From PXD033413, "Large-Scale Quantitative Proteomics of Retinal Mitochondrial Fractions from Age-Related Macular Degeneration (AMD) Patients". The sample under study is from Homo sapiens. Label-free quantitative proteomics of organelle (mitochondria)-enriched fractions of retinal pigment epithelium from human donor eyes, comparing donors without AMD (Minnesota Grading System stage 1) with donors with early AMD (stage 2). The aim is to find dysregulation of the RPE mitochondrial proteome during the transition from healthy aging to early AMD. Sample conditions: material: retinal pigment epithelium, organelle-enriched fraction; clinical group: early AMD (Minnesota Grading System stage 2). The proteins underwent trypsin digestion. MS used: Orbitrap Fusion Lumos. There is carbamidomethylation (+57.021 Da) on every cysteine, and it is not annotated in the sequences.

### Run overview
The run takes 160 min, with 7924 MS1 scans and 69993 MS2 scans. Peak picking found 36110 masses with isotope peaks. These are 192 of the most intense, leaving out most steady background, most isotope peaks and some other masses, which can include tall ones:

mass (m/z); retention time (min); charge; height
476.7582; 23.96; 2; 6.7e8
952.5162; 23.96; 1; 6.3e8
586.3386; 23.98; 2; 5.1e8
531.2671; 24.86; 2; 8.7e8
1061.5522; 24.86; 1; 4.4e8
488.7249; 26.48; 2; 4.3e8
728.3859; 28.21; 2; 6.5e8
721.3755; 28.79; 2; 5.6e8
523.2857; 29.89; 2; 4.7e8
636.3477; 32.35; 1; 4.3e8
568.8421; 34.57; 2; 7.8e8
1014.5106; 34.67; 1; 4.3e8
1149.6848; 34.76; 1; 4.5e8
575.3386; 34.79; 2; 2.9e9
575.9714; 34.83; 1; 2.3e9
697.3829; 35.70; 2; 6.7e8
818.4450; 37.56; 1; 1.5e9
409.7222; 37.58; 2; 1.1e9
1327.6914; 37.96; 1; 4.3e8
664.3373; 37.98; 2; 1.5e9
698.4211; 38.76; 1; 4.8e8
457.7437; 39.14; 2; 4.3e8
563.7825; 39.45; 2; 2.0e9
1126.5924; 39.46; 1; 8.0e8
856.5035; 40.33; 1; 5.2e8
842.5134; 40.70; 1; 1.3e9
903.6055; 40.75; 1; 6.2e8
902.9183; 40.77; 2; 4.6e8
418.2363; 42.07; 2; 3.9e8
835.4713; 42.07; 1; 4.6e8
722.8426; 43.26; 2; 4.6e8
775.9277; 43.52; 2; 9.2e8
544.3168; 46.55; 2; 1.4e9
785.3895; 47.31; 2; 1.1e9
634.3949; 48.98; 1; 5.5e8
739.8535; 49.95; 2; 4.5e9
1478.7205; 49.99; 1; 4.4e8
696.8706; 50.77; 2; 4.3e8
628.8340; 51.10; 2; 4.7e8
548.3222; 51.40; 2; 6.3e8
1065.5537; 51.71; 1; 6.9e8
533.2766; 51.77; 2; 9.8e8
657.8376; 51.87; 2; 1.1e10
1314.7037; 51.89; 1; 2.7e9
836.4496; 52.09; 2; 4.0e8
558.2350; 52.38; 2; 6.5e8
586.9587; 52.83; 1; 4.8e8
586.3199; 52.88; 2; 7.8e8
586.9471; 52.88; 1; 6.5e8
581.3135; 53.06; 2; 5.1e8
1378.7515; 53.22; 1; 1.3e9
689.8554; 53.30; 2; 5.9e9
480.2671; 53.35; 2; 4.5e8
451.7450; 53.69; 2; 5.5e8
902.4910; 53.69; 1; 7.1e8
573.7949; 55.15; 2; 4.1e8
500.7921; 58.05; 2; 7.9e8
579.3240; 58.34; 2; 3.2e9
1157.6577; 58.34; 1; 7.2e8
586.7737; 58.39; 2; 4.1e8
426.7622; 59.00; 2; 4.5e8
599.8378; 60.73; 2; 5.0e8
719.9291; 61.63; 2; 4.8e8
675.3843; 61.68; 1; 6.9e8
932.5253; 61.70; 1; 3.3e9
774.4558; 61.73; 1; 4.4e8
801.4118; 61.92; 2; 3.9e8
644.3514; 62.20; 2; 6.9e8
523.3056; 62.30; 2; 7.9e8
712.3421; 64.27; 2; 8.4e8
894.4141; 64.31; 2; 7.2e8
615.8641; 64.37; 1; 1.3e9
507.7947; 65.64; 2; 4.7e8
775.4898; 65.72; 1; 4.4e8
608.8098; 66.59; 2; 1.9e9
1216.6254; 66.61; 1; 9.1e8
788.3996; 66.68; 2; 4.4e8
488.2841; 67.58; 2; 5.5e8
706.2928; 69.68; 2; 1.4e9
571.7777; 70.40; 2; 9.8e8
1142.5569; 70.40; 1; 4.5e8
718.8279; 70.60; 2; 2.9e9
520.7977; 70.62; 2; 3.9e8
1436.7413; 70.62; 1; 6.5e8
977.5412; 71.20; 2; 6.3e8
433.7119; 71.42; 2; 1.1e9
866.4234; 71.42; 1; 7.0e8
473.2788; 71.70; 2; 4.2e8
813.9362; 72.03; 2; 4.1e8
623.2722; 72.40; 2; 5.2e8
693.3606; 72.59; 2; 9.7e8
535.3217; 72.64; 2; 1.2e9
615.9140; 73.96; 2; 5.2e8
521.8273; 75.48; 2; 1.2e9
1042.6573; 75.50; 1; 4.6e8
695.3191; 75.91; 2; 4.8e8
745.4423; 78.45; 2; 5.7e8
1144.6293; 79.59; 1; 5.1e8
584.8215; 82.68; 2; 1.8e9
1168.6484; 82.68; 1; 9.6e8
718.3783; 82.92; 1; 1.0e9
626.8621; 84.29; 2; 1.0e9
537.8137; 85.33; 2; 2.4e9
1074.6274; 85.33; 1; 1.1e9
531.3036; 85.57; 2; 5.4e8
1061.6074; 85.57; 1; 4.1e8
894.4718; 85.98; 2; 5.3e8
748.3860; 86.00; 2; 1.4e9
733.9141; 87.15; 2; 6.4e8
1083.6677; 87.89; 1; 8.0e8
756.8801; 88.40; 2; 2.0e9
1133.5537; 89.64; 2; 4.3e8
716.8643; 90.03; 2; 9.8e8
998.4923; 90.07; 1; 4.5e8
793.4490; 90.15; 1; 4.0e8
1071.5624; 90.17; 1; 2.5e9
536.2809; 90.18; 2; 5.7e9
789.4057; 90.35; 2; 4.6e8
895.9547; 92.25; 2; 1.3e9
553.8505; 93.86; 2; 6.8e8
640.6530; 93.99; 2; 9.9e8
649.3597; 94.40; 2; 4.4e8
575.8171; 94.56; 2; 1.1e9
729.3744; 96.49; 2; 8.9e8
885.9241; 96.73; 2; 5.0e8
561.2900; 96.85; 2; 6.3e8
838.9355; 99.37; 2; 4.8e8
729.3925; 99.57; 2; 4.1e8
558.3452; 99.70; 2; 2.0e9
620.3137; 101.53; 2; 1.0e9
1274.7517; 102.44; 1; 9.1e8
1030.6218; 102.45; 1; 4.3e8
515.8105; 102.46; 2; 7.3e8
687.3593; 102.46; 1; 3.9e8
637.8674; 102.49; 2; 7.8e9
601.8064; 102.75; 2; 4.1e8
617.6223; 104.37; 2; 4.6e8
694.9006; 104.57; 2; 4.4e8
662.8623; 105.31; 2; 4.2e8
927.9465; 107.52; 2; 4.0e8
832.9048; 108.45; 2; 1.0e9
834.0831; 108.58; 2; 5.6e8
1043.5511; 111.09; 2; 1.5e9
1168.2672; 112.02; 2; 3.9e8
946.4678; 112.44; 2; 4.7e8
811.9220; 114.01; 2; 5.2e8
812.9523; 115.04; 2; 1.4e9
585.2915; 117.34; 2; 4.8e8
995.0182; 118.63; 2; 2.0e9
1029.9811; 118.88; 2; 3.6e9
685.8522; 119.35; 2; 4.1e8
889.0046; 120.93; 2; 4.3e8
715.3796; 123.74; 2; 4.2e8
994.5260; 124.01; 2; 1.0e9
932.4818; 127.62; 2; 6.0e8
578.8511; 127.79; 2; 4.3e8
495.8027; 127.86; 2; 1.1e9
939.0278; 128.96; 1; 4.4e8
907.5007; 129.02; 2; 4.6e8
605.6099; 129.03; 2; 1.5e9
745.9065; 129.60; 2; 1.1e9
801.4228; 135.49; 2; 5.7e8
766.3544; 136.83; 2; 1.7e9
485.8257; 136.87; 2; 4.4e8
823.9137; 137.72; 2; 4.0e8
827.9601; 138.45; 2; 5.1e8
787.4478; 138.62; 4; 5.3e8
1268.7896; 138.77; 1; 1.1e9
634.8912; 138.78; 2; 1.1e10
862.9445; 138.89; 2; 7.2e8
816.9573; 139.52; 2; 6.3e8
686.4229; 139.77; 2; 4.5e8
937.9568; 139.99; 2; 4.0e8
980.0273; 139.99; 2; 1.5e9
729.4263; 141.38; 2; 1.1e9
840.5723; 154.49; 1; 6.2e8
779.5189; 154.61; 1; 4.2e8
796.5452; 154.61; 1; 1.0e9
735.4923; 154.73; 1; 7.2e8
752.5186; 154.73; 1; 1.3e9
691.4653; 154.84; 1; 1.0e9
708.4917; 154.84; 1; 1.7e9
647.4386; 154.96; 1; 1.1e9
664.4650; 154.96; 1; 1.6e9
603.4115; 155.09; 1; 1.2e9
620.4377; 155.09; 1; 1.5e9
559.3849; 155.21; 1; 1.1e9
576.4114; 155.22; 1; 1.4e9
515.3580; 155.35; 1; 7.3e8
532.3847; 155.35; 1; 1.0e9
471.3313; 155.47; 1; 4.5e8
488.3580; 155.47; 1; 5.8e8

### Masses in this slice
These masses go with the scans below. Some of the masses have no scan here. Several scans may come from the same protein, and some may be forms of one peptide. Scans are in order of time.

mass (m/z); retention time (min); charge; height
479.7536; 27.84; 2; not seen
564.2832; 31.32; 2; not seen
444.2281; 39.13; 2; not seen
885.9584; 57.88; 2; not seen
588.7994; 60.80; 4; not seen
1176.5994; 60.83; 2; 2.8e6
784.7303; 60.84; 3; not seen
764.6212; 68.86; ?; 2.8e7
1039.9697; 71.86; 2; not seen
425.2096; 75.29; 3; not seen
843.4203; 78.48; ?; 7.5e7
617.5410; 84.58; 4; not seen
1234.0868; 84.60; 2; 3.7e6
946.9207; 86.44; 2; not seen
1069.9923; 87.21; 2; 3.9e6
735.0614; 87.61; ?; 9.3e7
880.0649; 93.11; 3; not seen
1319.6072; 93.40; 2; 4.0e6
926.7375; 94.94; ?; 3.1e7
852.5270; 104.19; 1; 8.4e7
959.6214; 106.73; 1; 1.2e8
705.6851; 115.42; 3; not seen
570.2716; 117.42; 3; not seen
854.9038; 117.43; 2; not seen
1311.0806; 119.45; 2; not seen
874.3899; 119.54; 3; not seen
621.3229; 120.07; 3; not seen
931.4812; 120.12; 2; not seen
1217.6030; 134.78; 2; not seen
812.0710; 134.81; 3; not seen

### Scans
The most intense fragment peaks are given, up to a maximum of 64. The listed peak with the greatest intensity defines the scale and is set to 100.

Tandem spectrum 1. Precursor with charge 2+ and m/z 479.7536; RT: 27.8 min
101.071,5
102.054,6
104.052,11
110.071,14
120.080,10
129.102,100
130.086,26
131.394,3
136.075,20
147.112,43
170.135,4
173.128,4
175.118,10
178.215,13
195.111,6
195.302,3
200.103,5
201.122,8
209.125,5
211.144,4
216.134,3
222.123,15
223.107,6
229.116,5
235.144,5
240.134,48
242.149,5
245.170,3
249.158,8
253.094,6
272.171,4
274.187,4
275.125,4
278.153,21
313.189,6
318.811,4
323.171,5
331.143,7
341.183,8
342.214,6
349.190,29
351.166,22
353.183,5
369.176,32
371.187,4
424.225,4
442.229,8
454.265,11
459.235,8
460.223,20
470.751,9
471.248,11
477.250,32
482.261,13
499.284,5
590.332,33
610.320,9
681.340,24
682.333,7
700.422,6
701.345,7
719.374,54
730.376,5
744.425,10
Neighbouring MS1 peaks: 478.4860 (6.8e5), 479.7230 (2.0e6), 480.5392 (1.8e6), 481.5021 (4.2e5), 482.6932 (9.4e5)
Ion assignments: 147.11 is y1 | 278.15 is y2 | 349.19 is y3 | 477.25 is y4 | 590.33 is y5 | 719.37 is y6 | 240.13 is b2 | 369.18 is b3 | 482.26 is b4 | 610.32 is b5 | 341.18 is b6^2 | 129.10 is y1-18 | 130.09 is y1-17 | 459.24 is y4-18 | 460.22 is y4-17 | 222.12 is b2-18 | 223.11 is b2-17 | 351.17 is b3-18 | 454.27 is a4 | 470.75 is precursor-18^2 | 200.10 is internal-QA | 242.15 is internal-IQ | 313.19 is internal-IQA | 331.14 is internal-QAM | 442.23 is internal-EIQA | 499.28 is internal-KEIQ | 101.07 is imm(Q) | 102.05 is imm(E) | 104.05 is imm(M) | 471.25 is precursor-18^2 13C
Suggested sequence: [-17.0265]-QKEIQAMK
P(correct): 99%
Also possible: -
From: Spectrin alpha chain, erythrocytic 1 (SPTA1, P02549)

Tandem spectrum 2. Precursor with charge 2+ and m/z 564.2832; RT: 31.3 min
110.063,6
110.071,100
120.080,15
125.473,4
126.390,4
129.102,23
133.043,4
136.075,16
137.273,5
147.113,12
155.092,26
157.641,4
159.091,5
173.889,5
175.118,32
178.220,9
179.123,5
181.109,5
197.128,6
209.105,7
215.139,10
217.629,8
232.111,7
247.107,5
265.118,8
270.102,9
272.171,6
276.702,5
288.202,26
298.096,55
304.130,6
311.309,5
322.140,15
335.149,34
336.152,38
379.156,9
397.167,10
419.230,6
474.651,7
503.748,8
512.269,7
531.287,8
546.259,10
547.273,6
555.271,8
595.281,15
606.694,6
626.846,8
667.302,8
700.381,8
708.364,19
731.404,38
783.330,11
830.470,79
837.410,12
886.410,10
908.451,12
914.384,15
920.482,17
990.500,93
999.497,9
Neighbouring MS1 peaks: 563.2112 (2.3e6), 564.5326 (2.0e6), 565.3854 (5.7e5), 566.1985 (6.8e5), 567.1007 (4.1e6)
Ion assignments: 175.12 is y1 | 288.20 is y2 | 531.29 is y4 | 731.40 is y6 | 830.47 is y7 | 990.50 is y8 | 298.10 is b2 | 397.17 is b3 | 379.16 is b3-18 | 270.10 is a2 | 110.07 is imm(H) | 133.04 is imm(C(cam))
Suggested sequence: HCVSLNEIR
P(correct): 99%
Also possible: -
From: Spectrin alpha chain, erythrocytic 1 (SPTA1, P02549)

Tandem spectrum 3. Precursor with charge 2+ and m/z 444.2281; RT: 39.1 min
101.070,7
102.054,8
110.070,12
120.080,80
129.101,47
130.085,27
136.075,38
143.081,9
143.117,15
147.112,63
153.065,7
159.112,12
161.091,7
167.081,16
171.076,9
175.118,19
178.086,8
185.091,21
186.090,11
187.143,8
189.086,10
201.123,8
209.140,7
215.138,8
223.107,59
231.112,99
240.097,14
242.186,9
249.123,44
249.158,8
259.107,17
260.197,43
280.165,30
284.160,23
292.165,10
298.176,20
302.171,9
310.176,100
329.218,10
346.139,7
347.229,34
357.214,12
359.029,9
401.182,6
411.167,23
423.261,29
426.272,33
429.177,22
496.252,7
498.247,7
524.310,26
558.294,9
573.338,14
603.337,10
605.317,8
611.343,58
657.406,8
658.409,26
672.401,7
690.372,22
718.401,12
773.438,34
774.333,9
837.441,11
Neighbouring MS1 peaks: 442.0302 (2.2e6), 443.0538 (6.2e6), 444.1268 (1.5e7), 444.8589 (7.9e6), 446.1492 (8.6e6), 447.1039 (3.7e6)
Ion assignments: 147.11 is y1 | 310.18 is y2 | 423.26 is y3 | 524.31 is y4 | 611.34 is y5 | 129.10 is y1-18 | 130.09 is y1-17 | 292.17 is y2-18 | 259.11 is b2-18 | 346.14 is b3-18 | 102.05 is a1 | 249.12 is a2 | 284.16 is internal-STI-18 | 302.17 is internal-STI | 120.08 is imm(F) | 136.08 is imm(Y)
Suggested sequence: EFSTIYK
P(correct): 99%
Also possible: -
From: Spectrin alpha chain, erythrocytic 1 (SPTA1, P02549)

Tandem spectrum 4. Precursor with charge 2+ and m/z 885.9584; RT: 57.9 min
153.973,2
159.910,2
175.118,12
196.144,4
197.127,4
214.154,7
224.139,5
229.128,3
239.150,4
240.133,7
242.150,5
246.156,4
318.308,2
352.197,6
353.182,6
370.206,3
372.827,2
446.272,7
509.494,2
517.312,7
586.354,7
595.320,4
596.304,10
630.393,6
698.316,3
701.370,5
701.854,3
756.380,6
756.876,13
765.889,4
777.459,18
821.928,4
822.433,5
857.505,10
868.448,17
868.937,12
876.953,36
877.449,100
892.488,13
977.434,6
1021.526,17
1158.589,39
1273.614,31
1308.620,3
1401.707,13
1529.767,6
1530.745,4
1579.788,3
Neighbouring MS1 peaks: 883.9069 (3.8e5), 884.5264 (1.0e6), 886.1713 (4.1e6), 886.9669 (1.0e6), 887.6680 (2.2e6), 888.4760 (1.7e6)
Ion assignments: 175.12 is y1 | 246.16 is y2 | 446.27 is y4 | 517.31 is y5 | 630.39 is y6 | 777.46 is y7 | 892.49 is y8 | 1021.53 is y9 | 1158.59 is y10 | 1273.61 is y11 | 1401.71 is y12 | 1529.77 is y13 | 821.93 is y14^2 | 242.15 is b2 | 370.21 is b3 | 229.13 is y2-17 | 756.38 is y13-18^2 | 756.88 is y13-17^2 | 224.14 is b2-18 | 352.20 is b3-18 | 353.18 is b3-17 | 595.32 is b5-18 | 596.30 is b5-17 | 977.43 is b8-17 | 1308.62 is b11-17 | 1579.79 is b14-17 | 214.15 is a2 | 876.95 is precursor-18^2 | 877.45 is precursor-17^2 | 822.43 is y14^2 13C
Suggested sequence: QLQKDHEDFLASLAR
P(correct): 99%
Also possible: -
From: Spectrin alpha chain, erythrocytic 1 (SPTA1, P02549)

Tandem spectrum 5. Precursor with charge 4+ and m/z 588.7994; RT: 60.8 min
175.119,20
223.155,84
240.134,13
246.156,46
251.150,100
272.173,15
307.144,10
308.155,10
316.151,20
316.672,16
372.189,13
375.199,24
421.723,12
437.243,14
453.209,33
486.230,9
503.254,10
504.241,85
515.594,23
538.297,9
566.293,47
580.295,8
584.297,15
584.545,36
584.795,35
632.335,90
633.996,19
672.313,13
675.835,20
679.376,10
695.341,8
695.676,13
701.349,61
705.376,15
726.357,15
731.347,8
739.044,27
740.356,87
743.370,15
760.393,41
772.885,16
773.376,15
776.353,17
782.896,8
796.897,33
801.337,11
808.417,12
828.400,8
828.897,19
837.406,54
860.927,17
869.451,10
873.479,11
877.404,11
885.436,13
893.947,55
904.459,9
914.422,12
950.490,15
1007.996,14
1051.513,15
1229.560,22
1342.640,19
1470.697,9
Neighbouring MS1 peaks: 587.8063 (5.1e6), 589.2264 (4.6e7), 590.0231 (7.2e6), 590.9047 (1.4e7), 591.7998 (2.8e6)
Ion assignments: 175.12 is y1 | 246.16 is y2 | 375.20 is y3 | 504.24 is y4 | 632.34 is y5 | 316.67 is y5^2 | 760.39 is y6 | 873.48 is y7 | 437.24 is y7^2 | 772.89 is y12^2 | 515.59 is y12^3 | 837.41 is y13^2 | 893.95 is y14^2 | 950.49 is y15^2 | 634.00 is y15^3 | 1008.00 is y16^2 | 1051.51 is y17^2 | 701.35 is y17^3 | 739.04 is y18^3 | 251.15 is b2 | 453.21 is b4 | 566.29 is b5 | 679.38 is b6 | 808.42 is b7 | 675.84 is b11^2 | 740.36 is b12^2 | 796.90 is b13^2 | 860.93 is b14^2 | 486.23 is y4-18 | 308.16 is y5-17^2 | 743.37 is y6-17 | 372.19 is y6-17^2 | 828.40 is y13-18^2 | 828.90 is y13-17^2 | 885.44 is y14-17^2 | 731.35 is b12-18^2 | 223.16 is a2 | 538.30 is a5 | 584.30 is precursor-18^4 | 584.55 is precursor-17^4 | 316.15 is internal-LSD | 584.80 is precursor-17^4 13C
Suggested sequence: HLSDIIEEREQELQKEEAR
P(correct): 99%
Also possible: -
From: Spectrin alpha chain, erythrocytic 1 (SPTA1, P02549)

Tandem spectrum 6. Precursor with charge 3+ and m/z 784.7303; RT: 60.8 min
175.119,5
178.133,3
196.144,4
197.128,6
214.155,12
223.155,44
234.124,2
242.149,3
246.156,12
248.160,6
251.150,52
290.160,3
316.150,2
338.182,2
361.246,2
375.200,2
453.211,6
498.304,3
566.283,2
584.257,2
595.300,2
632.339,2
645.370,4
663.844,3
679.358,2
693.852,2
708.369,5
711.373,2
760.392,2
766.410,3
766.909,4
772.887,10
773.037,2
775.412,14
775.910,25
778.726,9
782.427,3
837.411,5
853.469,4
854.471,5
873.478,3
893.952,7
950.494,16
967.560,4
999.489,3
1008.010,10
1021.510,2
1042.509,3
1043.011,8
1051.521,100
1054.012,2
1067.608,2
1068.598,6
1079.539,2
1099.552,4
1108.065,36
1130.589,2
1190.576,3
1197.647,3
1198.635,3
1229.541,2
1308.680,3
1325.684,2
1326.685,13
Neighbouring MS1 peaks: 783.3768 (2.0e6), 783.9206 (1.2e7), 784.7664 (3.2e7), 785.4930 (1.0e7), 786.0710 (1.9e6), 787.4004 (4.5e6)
Same neutral mass as scan 5, at another charge and at about the same time. The peaks in common include scan 5's y6, y7, y12^2, y13^2, y14^2, y15^2, y16^2 and y17^2.
Ion assignments: 175.12 is y1 | 246.16 is y2 | 375.20 is y3 | 632.34 is y5 | 760.39 is y6 | 873.48 is y7 | 1130.59 is y9 | 708.37 is y11^2 | 772.89 is y12^2 | 837.41 is y13^2 | 893.95 is y14^2 | 950.49 is y15^2 | 1008.01 is y16^2 | 1051.52 is y17^2 | 1108.07 is y18^2 | 251.15 is b2 | 338.18 is b3 | 453.21 is b4 | 1054.01 is b17^2 | 999.49 is y16-17^2 | 1042.51 is y17-18^2 | 1043.01 is y17-17^2 | 1099.55 is y18-17^2 | 223.16 is a2 | 778.73 is precursor-18^3 | 214.16 is internal-LQ-28 | 242.15 is internal-LQ | 316.15 is internal-LSD
Suggested sequence: HLSDIIEEREQELQKEEAR
P(correct): 99%
Also possible: -
From: Spectrin alpha chain, erythrocytic 1 (SPTA1, P02549)

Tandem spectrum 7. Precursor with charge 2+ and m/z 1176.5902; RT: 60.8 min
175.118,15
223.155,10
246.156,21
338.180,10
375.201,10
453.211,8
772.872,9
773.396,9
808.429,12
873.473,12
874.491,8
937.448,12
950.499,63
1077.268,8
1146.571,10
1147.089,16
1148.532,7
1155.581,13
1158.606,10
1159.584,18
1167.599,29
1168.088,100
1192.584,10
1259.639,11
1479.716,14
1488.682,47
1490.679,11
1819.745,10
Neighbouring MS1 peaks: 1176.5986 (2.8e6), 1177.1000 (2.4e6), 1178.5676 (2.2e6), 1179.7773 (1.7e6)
The same neutral mass as scan 5, at another charge and at about the same time. The peaks in common include that scan's b4, b7, y1, y2, y3, y7, y12^2 and y15^2.
Ion assignments: 175.12 is y1 | 246.16 is y2 | 375.20 is y3 | 873.47 is y7 | 1259.64 is y10 | 772.87 is y12^2 | 950.50 is y15^2 | 338.18 is b3 | 453.21 is b4 | 808.43 is b7 | 937.45 is b8 | 1479.72 is b12 | 223.16 is a2 | 1167.60 is precursor-18^2 | 1168.09 is precursor-17^2
Suggested sequence: HLSDIIEEREQELQKEEAR
P(correct): 99%
Also possible: -
From: Spectrin alpha chain, erythrocytic 1 (SPTA1, P02549)

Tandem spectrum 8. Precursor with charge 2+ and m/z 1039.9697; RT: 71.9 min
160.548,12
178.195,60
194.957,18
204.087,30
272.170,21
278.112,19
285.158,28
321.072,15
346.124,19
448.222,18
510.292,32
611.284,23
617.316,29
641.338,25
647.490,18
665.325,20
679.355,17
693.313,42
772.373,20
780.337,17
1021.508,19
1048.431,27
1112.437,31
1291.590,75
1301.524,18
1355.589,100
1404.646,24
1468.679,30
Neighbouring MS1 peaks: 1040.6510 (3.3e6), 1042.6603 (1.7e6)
Ion assignments: 1355.59 is y11 | 1468.68 is y12 | 285.16 is b3 | 448.22 is b4 | 611.28 is b5 | 1291.59 is y11-64
Suggested sequence: GLNYYLPM[+15.9949]VEEDEHEPK
P(correct): 90%
Also possible: -
From: Spectrin alpha chain, erythrocytic 1 (SPTA1, P02549)

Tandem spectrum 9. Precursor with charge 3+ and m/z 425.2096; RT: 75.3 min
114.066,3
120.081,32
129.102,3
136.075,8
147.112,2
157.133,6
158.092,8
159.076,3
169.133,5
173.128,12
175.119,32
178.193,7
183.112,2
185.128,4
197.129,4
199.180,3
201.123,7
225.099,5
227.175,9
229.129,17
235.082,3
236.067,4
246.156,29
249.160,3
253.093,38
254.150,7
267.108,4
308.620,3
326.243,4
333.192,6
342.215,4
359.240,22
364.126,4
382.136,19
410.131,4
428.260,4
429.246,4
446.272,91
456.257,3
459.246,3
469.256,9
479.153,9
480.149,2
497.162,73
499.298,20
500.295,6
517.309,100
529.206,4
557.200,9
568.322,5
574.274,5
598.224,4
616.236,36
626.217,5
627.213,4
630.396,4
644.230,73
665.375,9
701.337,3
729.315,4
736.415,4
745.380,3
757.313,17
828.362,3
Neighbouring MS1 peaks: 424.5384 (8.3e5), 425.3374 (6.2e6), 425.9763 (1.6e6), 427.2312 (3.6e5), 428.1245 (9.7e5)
Relative to scan 4, this peptide measures about 497.30 Da lighter. Shared peaks include scan 4's y1, y2, y4, y5 and y6.
Ion assignments: 175.12 is y1 | 246.16 is y2 | 359.24 is y3 | 446.27 is y4 | 517.31 is y5 | 630.40 is y6 | 253.09 is b2 | 382.14 is b3 | 497.16 is b4 | 644.23 is b5 | 757.31 is b6 | 158.09 is y1-17 | 229.13 is y2-17 | 342.22 is y3-17 | 428.26 is y4-18 | 429.25 is y4-17 | 499.30 is y5-18 | 235.08 is b2-18 | 364.13 is b3-18 | 479.15 is b4-18 | 626.22 is b5-18 | 225.10 is a2 | 616.24 is a5 | 729.32 is a6 | 157.13 is internal-LA-28 | 159.08 is internal-AS | 173.13 is internal-SL-28 | 183.11 is internal-SL-18 | 185.13 is internal-LA | 201.12 is internal-SL | 267.11 is internal-HE | 529.21 is internal-HEDF | 120.08 is imm(F)
Suggested sequence: DHEDFLASLAR
P(correct): 99%
Also possible: -
From: Spectrin alpha chain, erythrocytic 1 (SPTA1, P02549)

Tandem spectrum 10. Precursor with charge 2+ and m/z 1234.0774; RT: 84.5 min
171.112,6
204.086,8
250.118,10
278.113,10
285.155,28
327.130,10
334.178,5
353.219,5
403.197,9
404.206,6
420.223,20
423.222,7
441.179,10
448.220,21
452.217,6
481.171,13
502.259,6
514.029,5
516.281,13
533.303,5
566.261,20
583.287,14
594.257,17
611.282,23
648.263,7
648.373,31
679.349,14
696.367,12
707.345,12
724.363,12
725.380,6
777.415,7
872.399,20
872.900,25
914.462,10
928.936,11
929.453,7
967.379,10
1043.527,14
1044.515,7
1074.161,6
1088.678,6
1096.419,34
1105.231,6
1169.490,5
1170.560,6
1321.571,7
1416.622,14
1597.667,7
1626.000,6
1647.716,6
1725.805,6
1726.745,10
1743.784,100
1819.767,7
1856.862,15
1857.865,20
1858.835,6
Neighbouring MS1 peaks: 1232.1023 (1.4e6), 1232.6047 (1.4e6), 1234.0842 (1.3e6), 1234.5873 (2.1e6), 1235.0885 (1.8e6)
Relative to scan 8, this peptide measures about 388.22 Da heavier. Recurring here: that scan's b3, b4 and b5. Moved by the same mass: that scan's y11 to 1743.78 (y14 here), y12 to 1856.86 (y15 here).
Ion assignments: 423.22 is y3 | 648.37 is y5 | 777.42 is y6 | 914.46 is y7 | 1043.53 is y8 | 1416.62 is y11 | 1743.78 is y14 | 872.40 is y14^2 | 1856.86 is y15 | 928.94 is y15^2 | 171.11 is b2 | 285.16 is b3 | 448.22 is b4 | 611.28 is b5 | 724.36 is b6 | 1819.77 is b15 | 533.30 is y4-18 | 1726.75 is y14-17 | 594.26 is b5-17 | 707.35 is b6-17 | 420.22 is a4 | 583.29 is a5 | 696.37 is a6 | 250.12 is internal-NY-28 | 278.11 is internal-NY | 327.13 is internal-YY | 441.18 is internal-NYY | 872.90 is y14^2 13C | 1857.87 is y15 13C
Suggested sequence: GLNYYLPMVEEDEHEPKFEK
P(correct): 99%
Also possible: -
From: Spectrin alpha chain, erythrocytic 1 (SPTA1, P02549)

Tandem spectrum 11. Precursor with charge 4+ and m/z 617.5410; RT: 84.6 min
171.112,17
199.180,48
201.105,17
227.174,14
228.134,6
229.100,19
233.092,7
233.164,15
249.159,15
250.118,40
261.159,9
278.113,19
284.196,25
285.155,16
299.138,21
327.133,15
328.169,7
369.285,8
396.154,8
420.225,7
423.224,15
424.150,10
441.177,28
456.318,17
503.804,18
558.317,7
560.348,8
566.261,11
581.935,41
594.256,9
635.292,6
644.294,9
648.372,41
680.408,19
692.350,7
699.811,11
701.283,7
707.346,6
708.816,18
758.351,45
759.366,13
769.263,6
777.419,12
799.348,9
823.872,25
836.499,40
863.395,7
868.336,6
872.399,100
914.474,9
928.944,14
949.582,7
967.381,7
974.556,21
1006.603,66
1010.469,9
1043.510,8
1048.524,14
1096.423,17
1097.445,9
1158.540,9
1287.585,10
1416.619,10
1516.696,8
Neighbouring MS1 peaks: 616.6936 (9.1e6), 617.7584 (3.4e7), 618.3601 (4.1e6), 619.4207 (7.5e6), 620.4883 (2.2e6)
The same neutral mass as scan 10, at another charge and at about the same time. Shared peaks include that scan's y3, y5, y6, y7, y8, y11, y14^2 and y15^2.
Ion assignments: 423.22 is y3 | 648.37 is y5 | 777.42 is y6 | 914.47 is y7 | 1043.51 is y8 | 1158.54 is y9 | 1287.59 is y10 | 644.29 is y10^2 | 1416.62 is y11 | 708.82 is y11^2 | 758.35 is y12^2 | 823.87 is y13^2 | 872.40 is y14^2 | 581.94 is y14^3 | 928.94 is y15^2 | 1010.47 is y16^2 | 171.11 is b2 | 285.16 is b3 | 635.29 is y10-18^2 | 699.81 is y11-18^2 | 863.40 is y14-18^2 | 594.26 is b5-17 | 707.35 is b6-17 | 201.11 is internal-PM-28 | 228.13 is internal-LN | 229.10 is internal-PM | 250.12 is internal-NY-28 | 278.11 is internal-NY | 299.14 is internal-YY-28 | 327.13 is internal-YY | 328.17 is internal-PMV | 396.15 is internal-EHE | 441.18 is internal-NYY | 701.28 is internal-PMVEED
Suggested sequence: GLNYYLPMVEEDEHEPKFEK
P(correct): 99%
Also possible: -
From: Spectrin alpha chain, erythrocytic 1 (SPTA1, P02549)

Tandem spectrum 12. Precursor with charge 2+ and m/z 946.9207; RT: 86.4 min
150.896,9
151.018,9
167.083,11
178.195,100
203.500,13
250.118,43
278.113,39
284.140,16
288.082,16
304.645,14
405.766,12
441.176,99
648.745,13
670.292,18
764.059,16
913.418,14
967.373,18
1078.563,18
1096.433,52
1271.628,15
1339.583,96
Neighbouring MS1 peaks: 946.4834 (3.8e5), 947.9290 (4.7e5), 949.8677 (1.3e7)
Ion assignments: 1339.58 is y11 | 670.29 is y11^2 | 278.11 is b2 | 441.18 is b3 | 250.12 is a2
Suggested sequence: NYYLPMVEEDEHEPK
P(correct): 60%
Also possible: -
From: Spectrin alpha chain, erythrocytic 1 (SPTA1, P02549), if the peptide is right

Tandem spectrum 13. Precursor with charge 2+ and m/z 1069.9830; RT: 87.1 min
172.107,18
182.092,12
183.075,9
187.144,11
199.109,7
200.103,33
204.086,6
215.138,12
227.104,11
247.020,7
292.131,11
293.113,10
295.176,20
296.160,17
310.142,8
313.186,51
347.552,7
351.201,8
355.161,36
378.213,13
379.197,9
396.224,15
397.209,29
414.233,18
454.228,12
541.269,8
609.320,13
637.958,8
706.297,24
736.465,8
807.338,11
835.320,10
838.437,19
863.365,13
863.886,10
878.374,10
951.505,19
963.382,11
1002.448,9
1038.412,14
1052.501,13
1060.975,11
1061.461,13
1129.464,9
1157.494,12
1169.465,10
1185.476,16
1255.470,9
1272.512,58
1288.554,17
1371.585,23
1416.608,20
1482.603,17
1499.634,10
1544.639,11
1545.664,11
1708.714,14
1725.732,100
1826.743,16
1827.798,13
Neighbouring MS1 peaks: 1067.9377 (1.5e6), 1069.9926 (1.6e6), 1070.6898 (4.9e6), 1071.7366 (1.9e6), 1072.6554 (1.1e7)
Ion assignments: 310.14 is y2 | 706.30 is y5 | 807.34 is y6 | 878.37 is y7 | 1038.41 is y8 | 1185.48 is y9 | 1272.51 is y10 | 1371.59 is y11 | 1499.63 is y12 | 1725.73 is y14 | 863.37 is y14^2 | 200.10 is b2 | 313.19 is b3 | 414.23 is b4 | 292.13 is y2-18 | 293.11 is y2-17 | 1255.47 is y10-17 | 1482.60 is y12-17 | 1708.71 is y14-17 | 182.09 is b2-18 | 183.08 is b2-17 | 295.18 is b3-18 | 296.16 is b3-17 | 396.22 is b4-18 | 397.21 is b4-17 | 172.11 is a2 | 1060.98 is precursor-18^2 | 1061.46 is precursor-17^2 | 187.14 is internal-LT-28 | 199.11 is internal-TP | 215.14 is internal-LT | 227.10 is internal-PE | 355.16 is internal-PEQ | 454.23 is internal-PEQV
Suggested sequence: QALTPEQVSFCATHMQQY
P(correct): 99%
Also possible: -
From: Spectrin alpha chain, erythrocytic 1 (SPTA1, P02549)

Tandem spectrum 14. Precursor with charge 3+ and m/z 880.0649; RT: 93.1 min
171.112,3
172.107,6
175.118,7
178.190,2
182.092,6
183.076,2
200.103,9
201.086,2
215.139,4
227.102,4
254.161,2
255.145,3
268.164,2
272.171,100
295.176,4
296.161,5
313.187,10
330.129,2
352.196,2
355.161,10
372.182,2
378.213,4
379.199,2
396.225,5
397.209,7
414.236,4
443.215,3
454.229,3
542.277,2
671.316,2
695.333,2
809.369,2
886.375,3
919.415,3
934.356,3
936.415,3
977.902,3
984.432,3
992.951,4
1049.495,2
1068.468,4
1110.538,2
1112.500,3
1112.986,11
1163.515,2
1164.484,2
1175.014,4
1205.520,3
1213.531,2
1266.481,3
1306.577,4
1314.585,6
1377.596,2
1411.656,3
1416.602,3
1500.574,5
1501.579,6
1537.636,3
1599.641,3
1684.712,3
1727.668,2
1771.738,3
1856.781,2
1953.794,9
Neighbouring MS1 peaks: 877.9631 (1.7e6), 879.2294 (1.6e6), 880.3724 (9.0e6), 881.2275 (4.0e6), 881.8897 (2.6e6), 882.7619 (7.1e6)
Against scan 13, the neutral mass is about 499.22 Da heavier. The peaks in common include scan 13's b2, b3 and b4. Shifted by that mass: scan 13's y2 to 809.37 (y6 here), y5 to 1205.52 (y9 here), y6 to 1306.58 (y10 here), y7 to 1377.60 (y11 here), y8 to 1537.64 (y12 here).
Ion assignments: 175.12 is y1 | 272.17 is y2 | 809.37 is y6 | 1068.47 is y8 | 1205.52 is y9 | 1306.58 is y10 | 1377.60 is y11 | 1537.64 is y12 | 1684.71 is y13 | 1771.74 is y14 | 886.38 is y14^2 | 1112.99 is y18^2 | 1163.52 is y19^2 | 200.10 is b2 | 313.19 is b3 | 414.24 is b4 | 254.16 is y2-18 | 255.15 is y2-17 | 919.42 is y7-18 | 182.09 is b2-18 | 183.08 is b2-17 | 295.18 is b3-18 | 296.16 is b3-17 | 396.23 is b4-18 | 397.21 is b4-17 | 1175.01 is b20-18^2 | 172.11 is a2 | 215.14 is internal-LT | 227.10 is internal-PE | 355.16 is internal-PEQ | 454.23 is internal-PEQV
Suggested sequence: QALTPEQVSFCATHMQQYMDPR
P(correct): 99%
Also possible: -
From: Spectrin alpha chain, erythrocytic 1 (SPTA1, P02549)

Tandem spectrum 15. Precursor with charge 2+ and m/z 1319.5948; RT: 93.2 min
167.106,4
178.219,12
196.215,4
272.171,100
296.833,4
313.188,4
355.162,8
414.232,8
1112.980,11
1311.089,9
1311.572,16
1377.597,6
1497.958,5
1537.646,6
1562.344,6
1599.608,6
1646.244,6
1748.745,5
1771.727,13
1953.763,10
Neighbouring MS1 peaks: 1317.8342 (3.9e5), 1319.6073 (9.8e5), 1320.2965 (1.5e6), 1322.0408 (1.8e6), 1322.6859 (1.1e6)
The same neutral mass as scan 14, at another charge and at about the same time. The peaks in common include scan 14's b3, b4, y2, y11, y12, y14 and y18^2.
Ion assignments: 272.17 is y2 | 1377.60 is y11 | 1537.65 is y12 | 1771.73 is y14 | 1112.98 is y18^2 | 313.19 is b3 | 414.23 is b4 | 1311.09 is precursor-17^2 | 355.16 is internal-PEQ
Suggested sequence: QALTPEQVSFCATHMQQYMDPR
P(correct): 90%
Also possible: -
From: Spectrin alpha chain, erythrocytic 1 (SPTA1, P02549)

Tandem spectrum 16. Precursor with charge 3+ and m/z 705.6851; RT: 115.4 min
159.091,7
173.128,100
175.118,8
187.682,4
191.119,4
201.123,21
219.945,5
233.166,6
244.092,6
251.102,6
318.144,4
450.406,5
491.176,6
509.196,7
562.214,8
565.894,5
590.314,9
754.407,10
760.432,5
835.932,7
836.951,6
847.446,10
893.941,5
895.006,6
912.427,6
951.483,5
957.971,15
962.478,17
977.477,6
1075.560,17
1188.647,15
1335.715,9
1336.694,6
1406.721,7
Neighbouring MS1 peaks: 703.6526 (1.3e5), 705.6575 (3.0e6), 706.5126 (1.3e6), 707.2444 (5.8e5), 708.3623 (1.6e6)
Ion assignments: 590.31 is y5 | 847.45 is y7 | 962.48 is y8 | 1075.56 is y9 | 1188.65 is y10 | 1335.72 is y11 | 754.41 is y13^2 | 835.93 is y14^2 | 957.97 is y16^2 | 201.12 is b2 | 173.13 is a2 | 244.09 is internal-EN
Suggested sequence: SLEDYTAFLIDKESENIK
P(correct): 99%
Also possible: -
From: Spectrin alpha chain, erythrocytic 1 (SPTA1, P02549)

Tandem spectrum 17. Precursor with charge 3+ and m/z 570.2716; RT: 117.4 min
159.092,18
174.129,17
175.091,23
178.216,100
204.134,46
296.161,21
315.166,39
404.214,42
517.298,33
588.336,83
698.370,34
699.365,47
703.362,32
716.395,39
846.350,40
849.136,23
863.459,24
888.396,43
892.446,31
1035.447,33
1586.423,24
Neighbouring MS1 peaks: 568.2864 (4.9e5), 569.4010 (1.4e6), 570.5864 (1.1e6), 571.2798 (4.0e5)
Ion assignments: 204.13 is y2 | 404.21 is y4 | 517.30 is y5 | 588.34 is y6 | 716.40 is y7 | 863.46 is y8 | 846.35 is b8 | 315.17 is y3-18 | 699.37 is y7-17
Suggested sequence: SSDEIENAFQALAEGK
P(correct): 90%
Also possible: -
From: Spectrin alpha chain, erythrocytic 1 (SPTA1, P02549)

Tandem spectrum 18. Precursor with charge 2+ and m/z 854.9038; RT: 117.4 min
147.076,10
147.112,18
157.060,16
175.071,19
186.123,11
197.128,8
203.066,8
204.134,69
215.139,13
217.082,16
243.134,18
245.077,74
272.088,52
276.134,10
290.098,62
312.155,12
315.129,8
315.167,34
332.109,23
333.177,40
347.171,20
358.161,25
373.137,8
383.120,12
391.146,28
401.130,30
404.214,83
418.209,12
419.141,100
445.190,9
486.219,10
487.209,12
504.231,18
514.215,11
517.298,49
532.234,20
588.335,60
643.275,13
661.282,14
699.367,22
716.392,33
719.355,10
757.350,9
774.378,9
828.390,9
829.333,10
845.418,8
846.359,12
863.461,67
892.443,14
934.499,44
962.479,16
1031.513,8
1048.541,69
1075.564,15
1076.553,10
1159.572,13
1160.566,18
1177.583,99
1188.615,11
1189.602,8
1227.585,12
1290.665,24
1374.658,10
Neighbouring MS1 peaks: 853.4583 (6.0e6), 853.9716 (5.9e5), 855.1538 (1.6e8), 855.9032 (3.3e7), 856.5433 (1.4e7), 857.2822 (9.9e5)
Same neutral mass as scan 17, at another charge and at about the same time. The peaks in common include that scan's y2, y4, y5, y6, y7 and y8.
Ion assignments: 147.11 is y1 | 204.13 is y2 | 333.18 is y3 | 404.21 is y4 | 517.30 is y5 | 588.34 is y6 | 716.39 is y7 | 863.46 is y8 | 934.50 is y9 | 1048.54 is y10 | 1177.58 is y11 | 1290.67 is y12 | 175.07 is b2 | 290.10 is b3 | 419.14 is b4 | 315.17 is y3-18 | 699.37 is y7-17 | 1031.51 is y10-17 | 1159.57 is y11-18 | 1160.57 is y11-17 | 157.06 is b2-18 | 272.09 is b3-18 | 401.13 is b4-18 | 514.22 is b5-18 | 147.08 is a2 | 391.15 is a4 | 203.07 is internal-SD | 215.14 is internal-EI-28 | 217.08 is internal-DE-28 | 243.13 is internal-EI | 245.08 is internal-DE | 276.13 is internal-FQ | 315.13 is internal-ENA | 332.11 is internal-SDE | 347.17 is internal-AFQ | 358.16 is internal-DEI | 418.21 is internal-AFQA | 445.19 is internal-SDEI | 486.22 is internal-EIEN
Suggested sequence: SSDEIENAFQALAEGK
P(correct): 99%
Also possible: -
From: Spectrin alpha chain, erythrocytic 1 (SPTA1, P02549)
Probable second peptide in the scan: KGYVSLEDYTAFLIDKESENIK (3+, m/z 854.77): 186.12 is b2 | 719.36 is y6 | 892.44 is b8 | 962.48 is y8 | 1075.56 is y9 | 1227.59 is b11 | 1374.66 is b12

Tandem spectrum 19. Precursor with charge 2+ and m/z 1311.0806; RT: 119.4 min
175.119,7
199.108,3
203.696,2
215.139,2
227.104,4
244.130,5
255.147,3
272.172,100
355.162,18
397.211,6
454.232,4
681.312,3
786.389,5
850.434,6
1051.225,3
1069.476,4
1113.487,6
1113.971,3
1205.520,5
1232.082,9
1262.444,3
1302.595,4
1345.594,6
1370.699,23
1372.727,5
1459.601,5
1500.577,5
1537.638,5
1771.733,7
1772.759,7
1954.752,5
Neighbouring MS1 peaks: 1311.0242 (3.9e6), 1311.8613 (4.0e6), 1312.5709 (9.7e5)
Compared with scan 14, the neutral mass is about 17.03 Da lighter. The peaks in common include that scan's y1, y2, y9, y12 and y14. Shifted by that mass: that scan's b4 to 397.21.
Ion assignments: 175.12 is y1 | 272.17 is y2 | 681.31 is y5 | 1205.52 is y9 | 1537.64 is y12 | 1771.73 is y14 | 397.21 is b4 | 850.43 is b8 | 255.15 is y2-17 | 199.11 is internal-TP | 215.14 is internal-LT | 227.10 is internal-PE | 355.16 is internal-PEQ | 454.23 is internal-PEQV
Suggested sequence: [-17.0265]-QALTPEQVSFCATHMQQYMDPR
P(correct): 90%
Also possible: -
From: Spectrin alpha chain, erythrocytic 1 (SPTA1, P02549)

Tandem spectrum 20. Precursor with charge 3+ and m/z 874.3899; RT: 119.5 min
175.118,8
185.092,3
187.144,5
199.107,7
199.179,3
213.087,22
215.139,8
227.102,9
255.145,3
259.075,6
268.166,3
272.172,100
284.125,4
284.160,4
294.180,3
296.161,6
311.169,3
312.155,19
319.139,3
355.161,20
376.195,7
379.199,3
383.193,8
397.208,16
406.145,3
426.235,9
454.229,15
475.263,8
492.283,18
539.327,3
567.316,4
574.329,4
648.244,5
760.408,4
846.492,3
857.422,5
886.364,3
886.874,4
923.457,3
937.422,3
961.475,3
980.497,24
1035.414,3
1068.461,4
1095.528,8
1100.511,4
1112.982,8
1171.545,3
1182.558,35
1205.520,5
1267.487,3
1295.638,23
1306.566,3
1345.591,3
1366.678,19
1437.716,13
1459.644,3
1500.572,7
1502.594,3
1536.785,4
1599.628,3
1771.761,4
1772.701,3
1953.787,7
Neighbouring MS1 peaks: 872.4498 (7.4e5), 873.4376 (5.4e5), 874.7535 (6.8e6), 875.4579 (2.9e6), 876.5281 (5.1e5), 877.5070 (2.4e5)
Same neutral mass as scan 19, in a different charge state and at about the same time. Recurring here: scan 19's b4, y1, y2 and y9.
Ion assignments: 175.12 is y1 | 272.17 is y2 | 937.42 is y7 | 1068.46 is y8 | 1205.52 is y9 | 1306.57 is y10 | 886.36 is y14^2 | 1112.98 is y18^2 | 296.16 is b3 | 397.21 is b4 | 255.15 is y2-17 | 379.20 is b4-18 | 268.17 is a3 | 355.16 is internal-PEQ | 454.23 is internal-PEQV
Suggested sequence: [-17.0265]-QALTPEQVSFCATHMQQYMDPR
P(correct): 90%
Also possible: -
From: Spectrin alpha chain, erythrocytic 1 (SPTA1, P02549)

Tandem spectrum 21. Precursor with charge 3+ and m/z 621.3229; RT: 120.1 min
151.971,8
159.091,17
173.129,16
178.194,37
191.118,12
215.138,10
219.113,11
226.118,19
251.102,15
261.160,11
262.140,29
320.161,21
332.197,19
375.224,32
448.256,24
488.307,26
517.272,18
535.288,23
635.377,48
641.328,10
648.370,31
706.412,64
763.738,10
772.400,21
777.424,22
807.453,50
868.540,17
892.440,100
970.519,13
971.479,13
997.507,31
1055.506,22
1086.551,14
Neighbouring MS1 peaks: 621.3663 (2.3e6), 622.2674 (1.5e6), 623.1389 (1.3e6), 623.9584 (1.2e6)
Ion assignments: 262.14 is y2 | 375.22 is y3 | 488.31 is y4 | 635.38 is y5 | 706.41 is y6 | 807.45 is y7 | 970.52 is y8 | 448.26 is b4 | 535.29 is b5 | 648.37 is b6 | 777.42 is b7 | 892.44 is b8 | 1055.51 is b9 | 517.27 is b5-18 | 191.12 is internal-AF-28 | 219.11 is internal-AF | 261.16 is internal-FL | 320.16 is internal-GYV | 332.20 is internal-AFL
Suggested sequence: KGYVSLEDYTAFLIDK
P(correct): 99%
Also possible: -
From: Spectrin alpha chain, erythrocytic 1 (SPTA1, P02549)

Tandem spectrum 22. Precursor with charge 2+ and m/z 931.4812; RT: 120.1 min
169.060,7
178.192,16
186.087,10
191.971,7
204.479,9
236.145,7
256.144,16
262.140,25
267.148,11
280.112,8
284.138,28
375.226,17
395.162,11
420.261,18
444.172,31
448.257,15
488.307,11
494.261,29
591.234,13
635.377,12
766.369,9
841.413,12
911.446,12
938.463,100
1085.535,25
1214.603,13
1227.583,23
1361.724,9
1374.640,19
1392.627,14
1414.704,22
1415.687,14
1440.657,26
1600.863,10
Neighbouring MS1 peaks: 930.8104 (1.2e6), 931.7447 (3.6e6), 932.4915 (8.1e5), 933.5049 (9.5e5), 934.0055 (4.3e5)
The same neutral mass as scan 21, in a different charge state and at about the same time. Recurring here: scan 21's b4, y2, y3, y4 and y5.
Ion assignments: 262.14 is y2 | 375.23 is y3 | 488.31 is y4 | 635.38 is y5 | 1085.54 is y9 | 1214.60 is y10 | 1414.70 is y12 | 448.26 is b4 | 1227.58 is b11 | 1374.64 is b12 | 420.26 is a4
Suggested sequence: KGYVSLEDYTAFLIDK
P(correct): 90%
Also possible: -
From: Spectrin alpha chain, erythrocytic 1 (SPTA1, P02549)

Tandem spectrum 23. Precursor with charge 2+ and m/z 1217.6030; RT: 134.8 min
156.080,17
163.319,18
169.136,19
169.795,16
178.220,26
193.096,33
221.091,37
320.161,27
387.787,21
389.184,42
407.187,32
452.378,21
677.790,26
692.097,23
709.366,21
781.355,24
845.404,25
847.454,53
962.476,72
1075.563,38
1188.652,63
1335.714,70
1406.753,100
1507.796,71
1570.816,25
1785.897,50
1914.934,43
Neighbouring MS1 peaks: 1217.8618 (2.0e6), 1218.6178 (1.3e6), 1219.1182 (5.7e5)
Against scan 16, the neutral mass is about 319.16 Da heavier. The peaks in common include that scan's y7, y8, y9, y10 and y11.
Ion assignments: 847.45 is y7 | 962.48 is y8 | 1075.56 is y9 | 1188.65 is y10 | 1335.71 is y11 | 1406.75 is y12 | 1507.80 is y13 | 1785.90 is y15 | 1914.93 is y16 | 221.09 is b2 | 320.16 is b3 | 407.19 is b4 | 389.18 is b4-18 | 193.10 is a2
Suggested sequence: GYVSLEDYTAFLIDKESENIK
P(correct): 99%
Also possible: -
From: Spectrin alpha chain, erythrocytic 1 (SPTA1, P02549)

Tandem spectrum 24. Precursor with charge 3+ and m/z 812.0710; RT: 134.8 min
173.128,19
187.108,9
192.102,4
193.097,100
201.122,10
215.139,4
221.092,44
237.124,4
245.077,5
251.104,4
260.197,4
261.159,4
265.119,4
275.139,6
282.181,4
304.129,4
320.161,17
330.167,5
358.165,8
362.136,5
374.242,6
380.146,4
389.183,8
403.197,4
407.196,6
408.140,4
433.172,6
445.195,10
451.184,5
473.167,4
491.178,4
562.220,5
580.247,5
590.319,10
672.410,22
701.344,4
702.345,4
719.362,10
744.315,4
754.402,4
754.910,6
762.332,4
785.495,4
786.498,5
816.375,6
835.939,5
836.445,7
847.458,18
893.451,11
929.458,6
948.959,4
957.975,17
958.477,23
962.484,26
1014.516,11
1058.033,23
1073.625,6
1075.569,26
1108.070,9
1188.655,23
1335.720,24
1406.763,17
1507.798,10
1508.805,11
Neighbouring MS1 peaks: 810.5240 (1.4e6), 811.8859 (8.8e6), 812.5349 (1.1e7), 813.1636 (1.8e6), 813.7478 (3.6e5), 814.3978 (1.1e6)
The same neutral mass as scan 23, in a different charge state and at about the same time. Recurring here: that scan's b4, y7, y8, y9, y10, y11, y12 and y13.
Ion assignments: 260.20 is y2 | 374.24 is y3 | 590.32 is y5 | 719.36 is y6 | 847.46 is y7 | 962.48 is y8 | 1075.57 is y9 | 1188.66 is y10 | 1335.72 is y11 | 1406.76 is y12 | 1507.80 is y13 | 754.40 is y13^2 | 835.94 is y14^2 | 893.45 is y15^2 | 957.98 is y16^2 | 1014.52 is y17^2 | 1058.03 is y18^2 | 221.09 is b2 | 320.16 is b3 | 407.20 is b4 | 701.34 is y6-18 | 948.96 is y16-18^2 | 389.18 is b4-18 | 193.10 is a2 | 173.13 is internal-SL-28 | 187.11 is internal-VS | 201.12 is internal-SL | 237.12 is internal-YT-28 | 245.08 is internal-ED | 261.16 is internal-FL | 265.12 is internal-YT | 330.17 is internal-SLE | 358.17 is internal-LED | 362.14 is internal-DYT-18 | 380.15 is internal-DYT | 408.14 is internal-EDY | 445.20 is internal-SLED | 451.18 is internal-DYTA | 754.91 is y13^2 13C | 836.45 is y14^2 13C | 958.48 is y16^2 13C | 1508.81 is y13 13C
Suggested sequence: GYVSLEDYTAFLIDKESENIK
P(correct): 99%
Also possible: -
From: Spectrin alpha chain, erythrocytic 1 (SPTA1, P02549)

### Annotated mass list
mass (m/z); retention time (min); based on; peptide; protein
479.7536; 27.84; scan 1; [-17.0265]-QKEIQAMK; SPTA1
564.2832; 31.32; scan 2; HCVSLNEIR; SPTA1
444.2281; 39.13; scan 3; EFSTIYK; SPTA1
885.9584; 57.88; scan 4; QLQKDHEDFLASLAR; SPTA1
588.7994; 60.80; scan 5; HLSDIIEEREQELQKEEAR; SPTA1
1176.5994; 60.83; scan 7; HLSDIIEEREQELQKEEAR; SPTA1
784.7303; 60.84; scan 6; HLSDIIEEREQELQKEEAR; SPTA1
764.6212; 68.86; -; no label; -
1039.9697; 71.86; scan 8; GLNYYLPM[+15.9949]VEEDEHEPK; SPTA1
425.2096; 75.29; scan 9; DHEDFLASLAR; SPTA1
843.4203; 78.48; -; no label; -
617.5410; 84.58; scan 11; GLNYYLPMVEEDEHEPKFEK; SPTA1
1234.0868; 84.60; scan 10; GLNYYLPMVEEDEHEPKFEK; SPTA1
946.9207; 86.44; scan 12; NYYLPMVEEDEHEPK (uncertain); SPTA1, if the peptide is right
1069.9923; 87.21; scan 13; QALTPEQVSFCATHMQQY; SPTA1
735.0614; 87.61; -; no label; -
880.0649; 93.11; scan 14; QALTPEQVSFCATHMQQYMDPR; SPTA1
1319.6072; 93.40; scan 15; QALTPEQVSFCATHMQQYMDPR; SPTA1
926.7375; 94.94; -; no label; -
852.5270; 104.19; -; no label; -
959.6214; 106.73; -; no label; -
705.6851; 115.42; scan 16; SLEDYTAFLIDKESENIK; SPTA1
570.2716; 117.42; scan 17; SSDEIENAFQALAEGK; SPTA1
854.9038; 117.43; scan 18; SSDEIENAFQALAEGK; SPTA1
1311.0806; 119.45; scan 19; [-17.0265]-QALTPEQVSFCATHMQQYMDPR; SPTA1
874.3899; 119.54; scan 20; [-17.0265]-QALTPEQVSFCATHMQQYMDPR; SPTA1
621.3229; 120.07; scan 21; KGYVSLEDYTAFLIDK; SPTA1
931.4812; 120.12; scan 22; KGYVSLEDYTAFLIDK; SPTA1
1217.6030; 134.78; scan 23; GYVSLEDYTAFLIDKESENIK; SPTA1
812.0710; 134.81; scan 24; GYVSLEDYTAFLIDKESENIK; SPTA1

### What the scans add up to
- Scans 1, 2, 3, 4, 5, 6, 7, 8, 9, 10, 11, 13, 14, 15, 16, 17, 18, 19, 20, 21, 22, 23 and 24: 14 peptides of Spectrin alpha chain, erythrocytic 1 (SPTA1, P02549). These scans cover residues 2071-2094, 2133-2151, 2203-2210, 2275-2281, 2302-2321, 2331-2368 and 2378-2399 of its 2419 residues. Scan 12 may belong here too.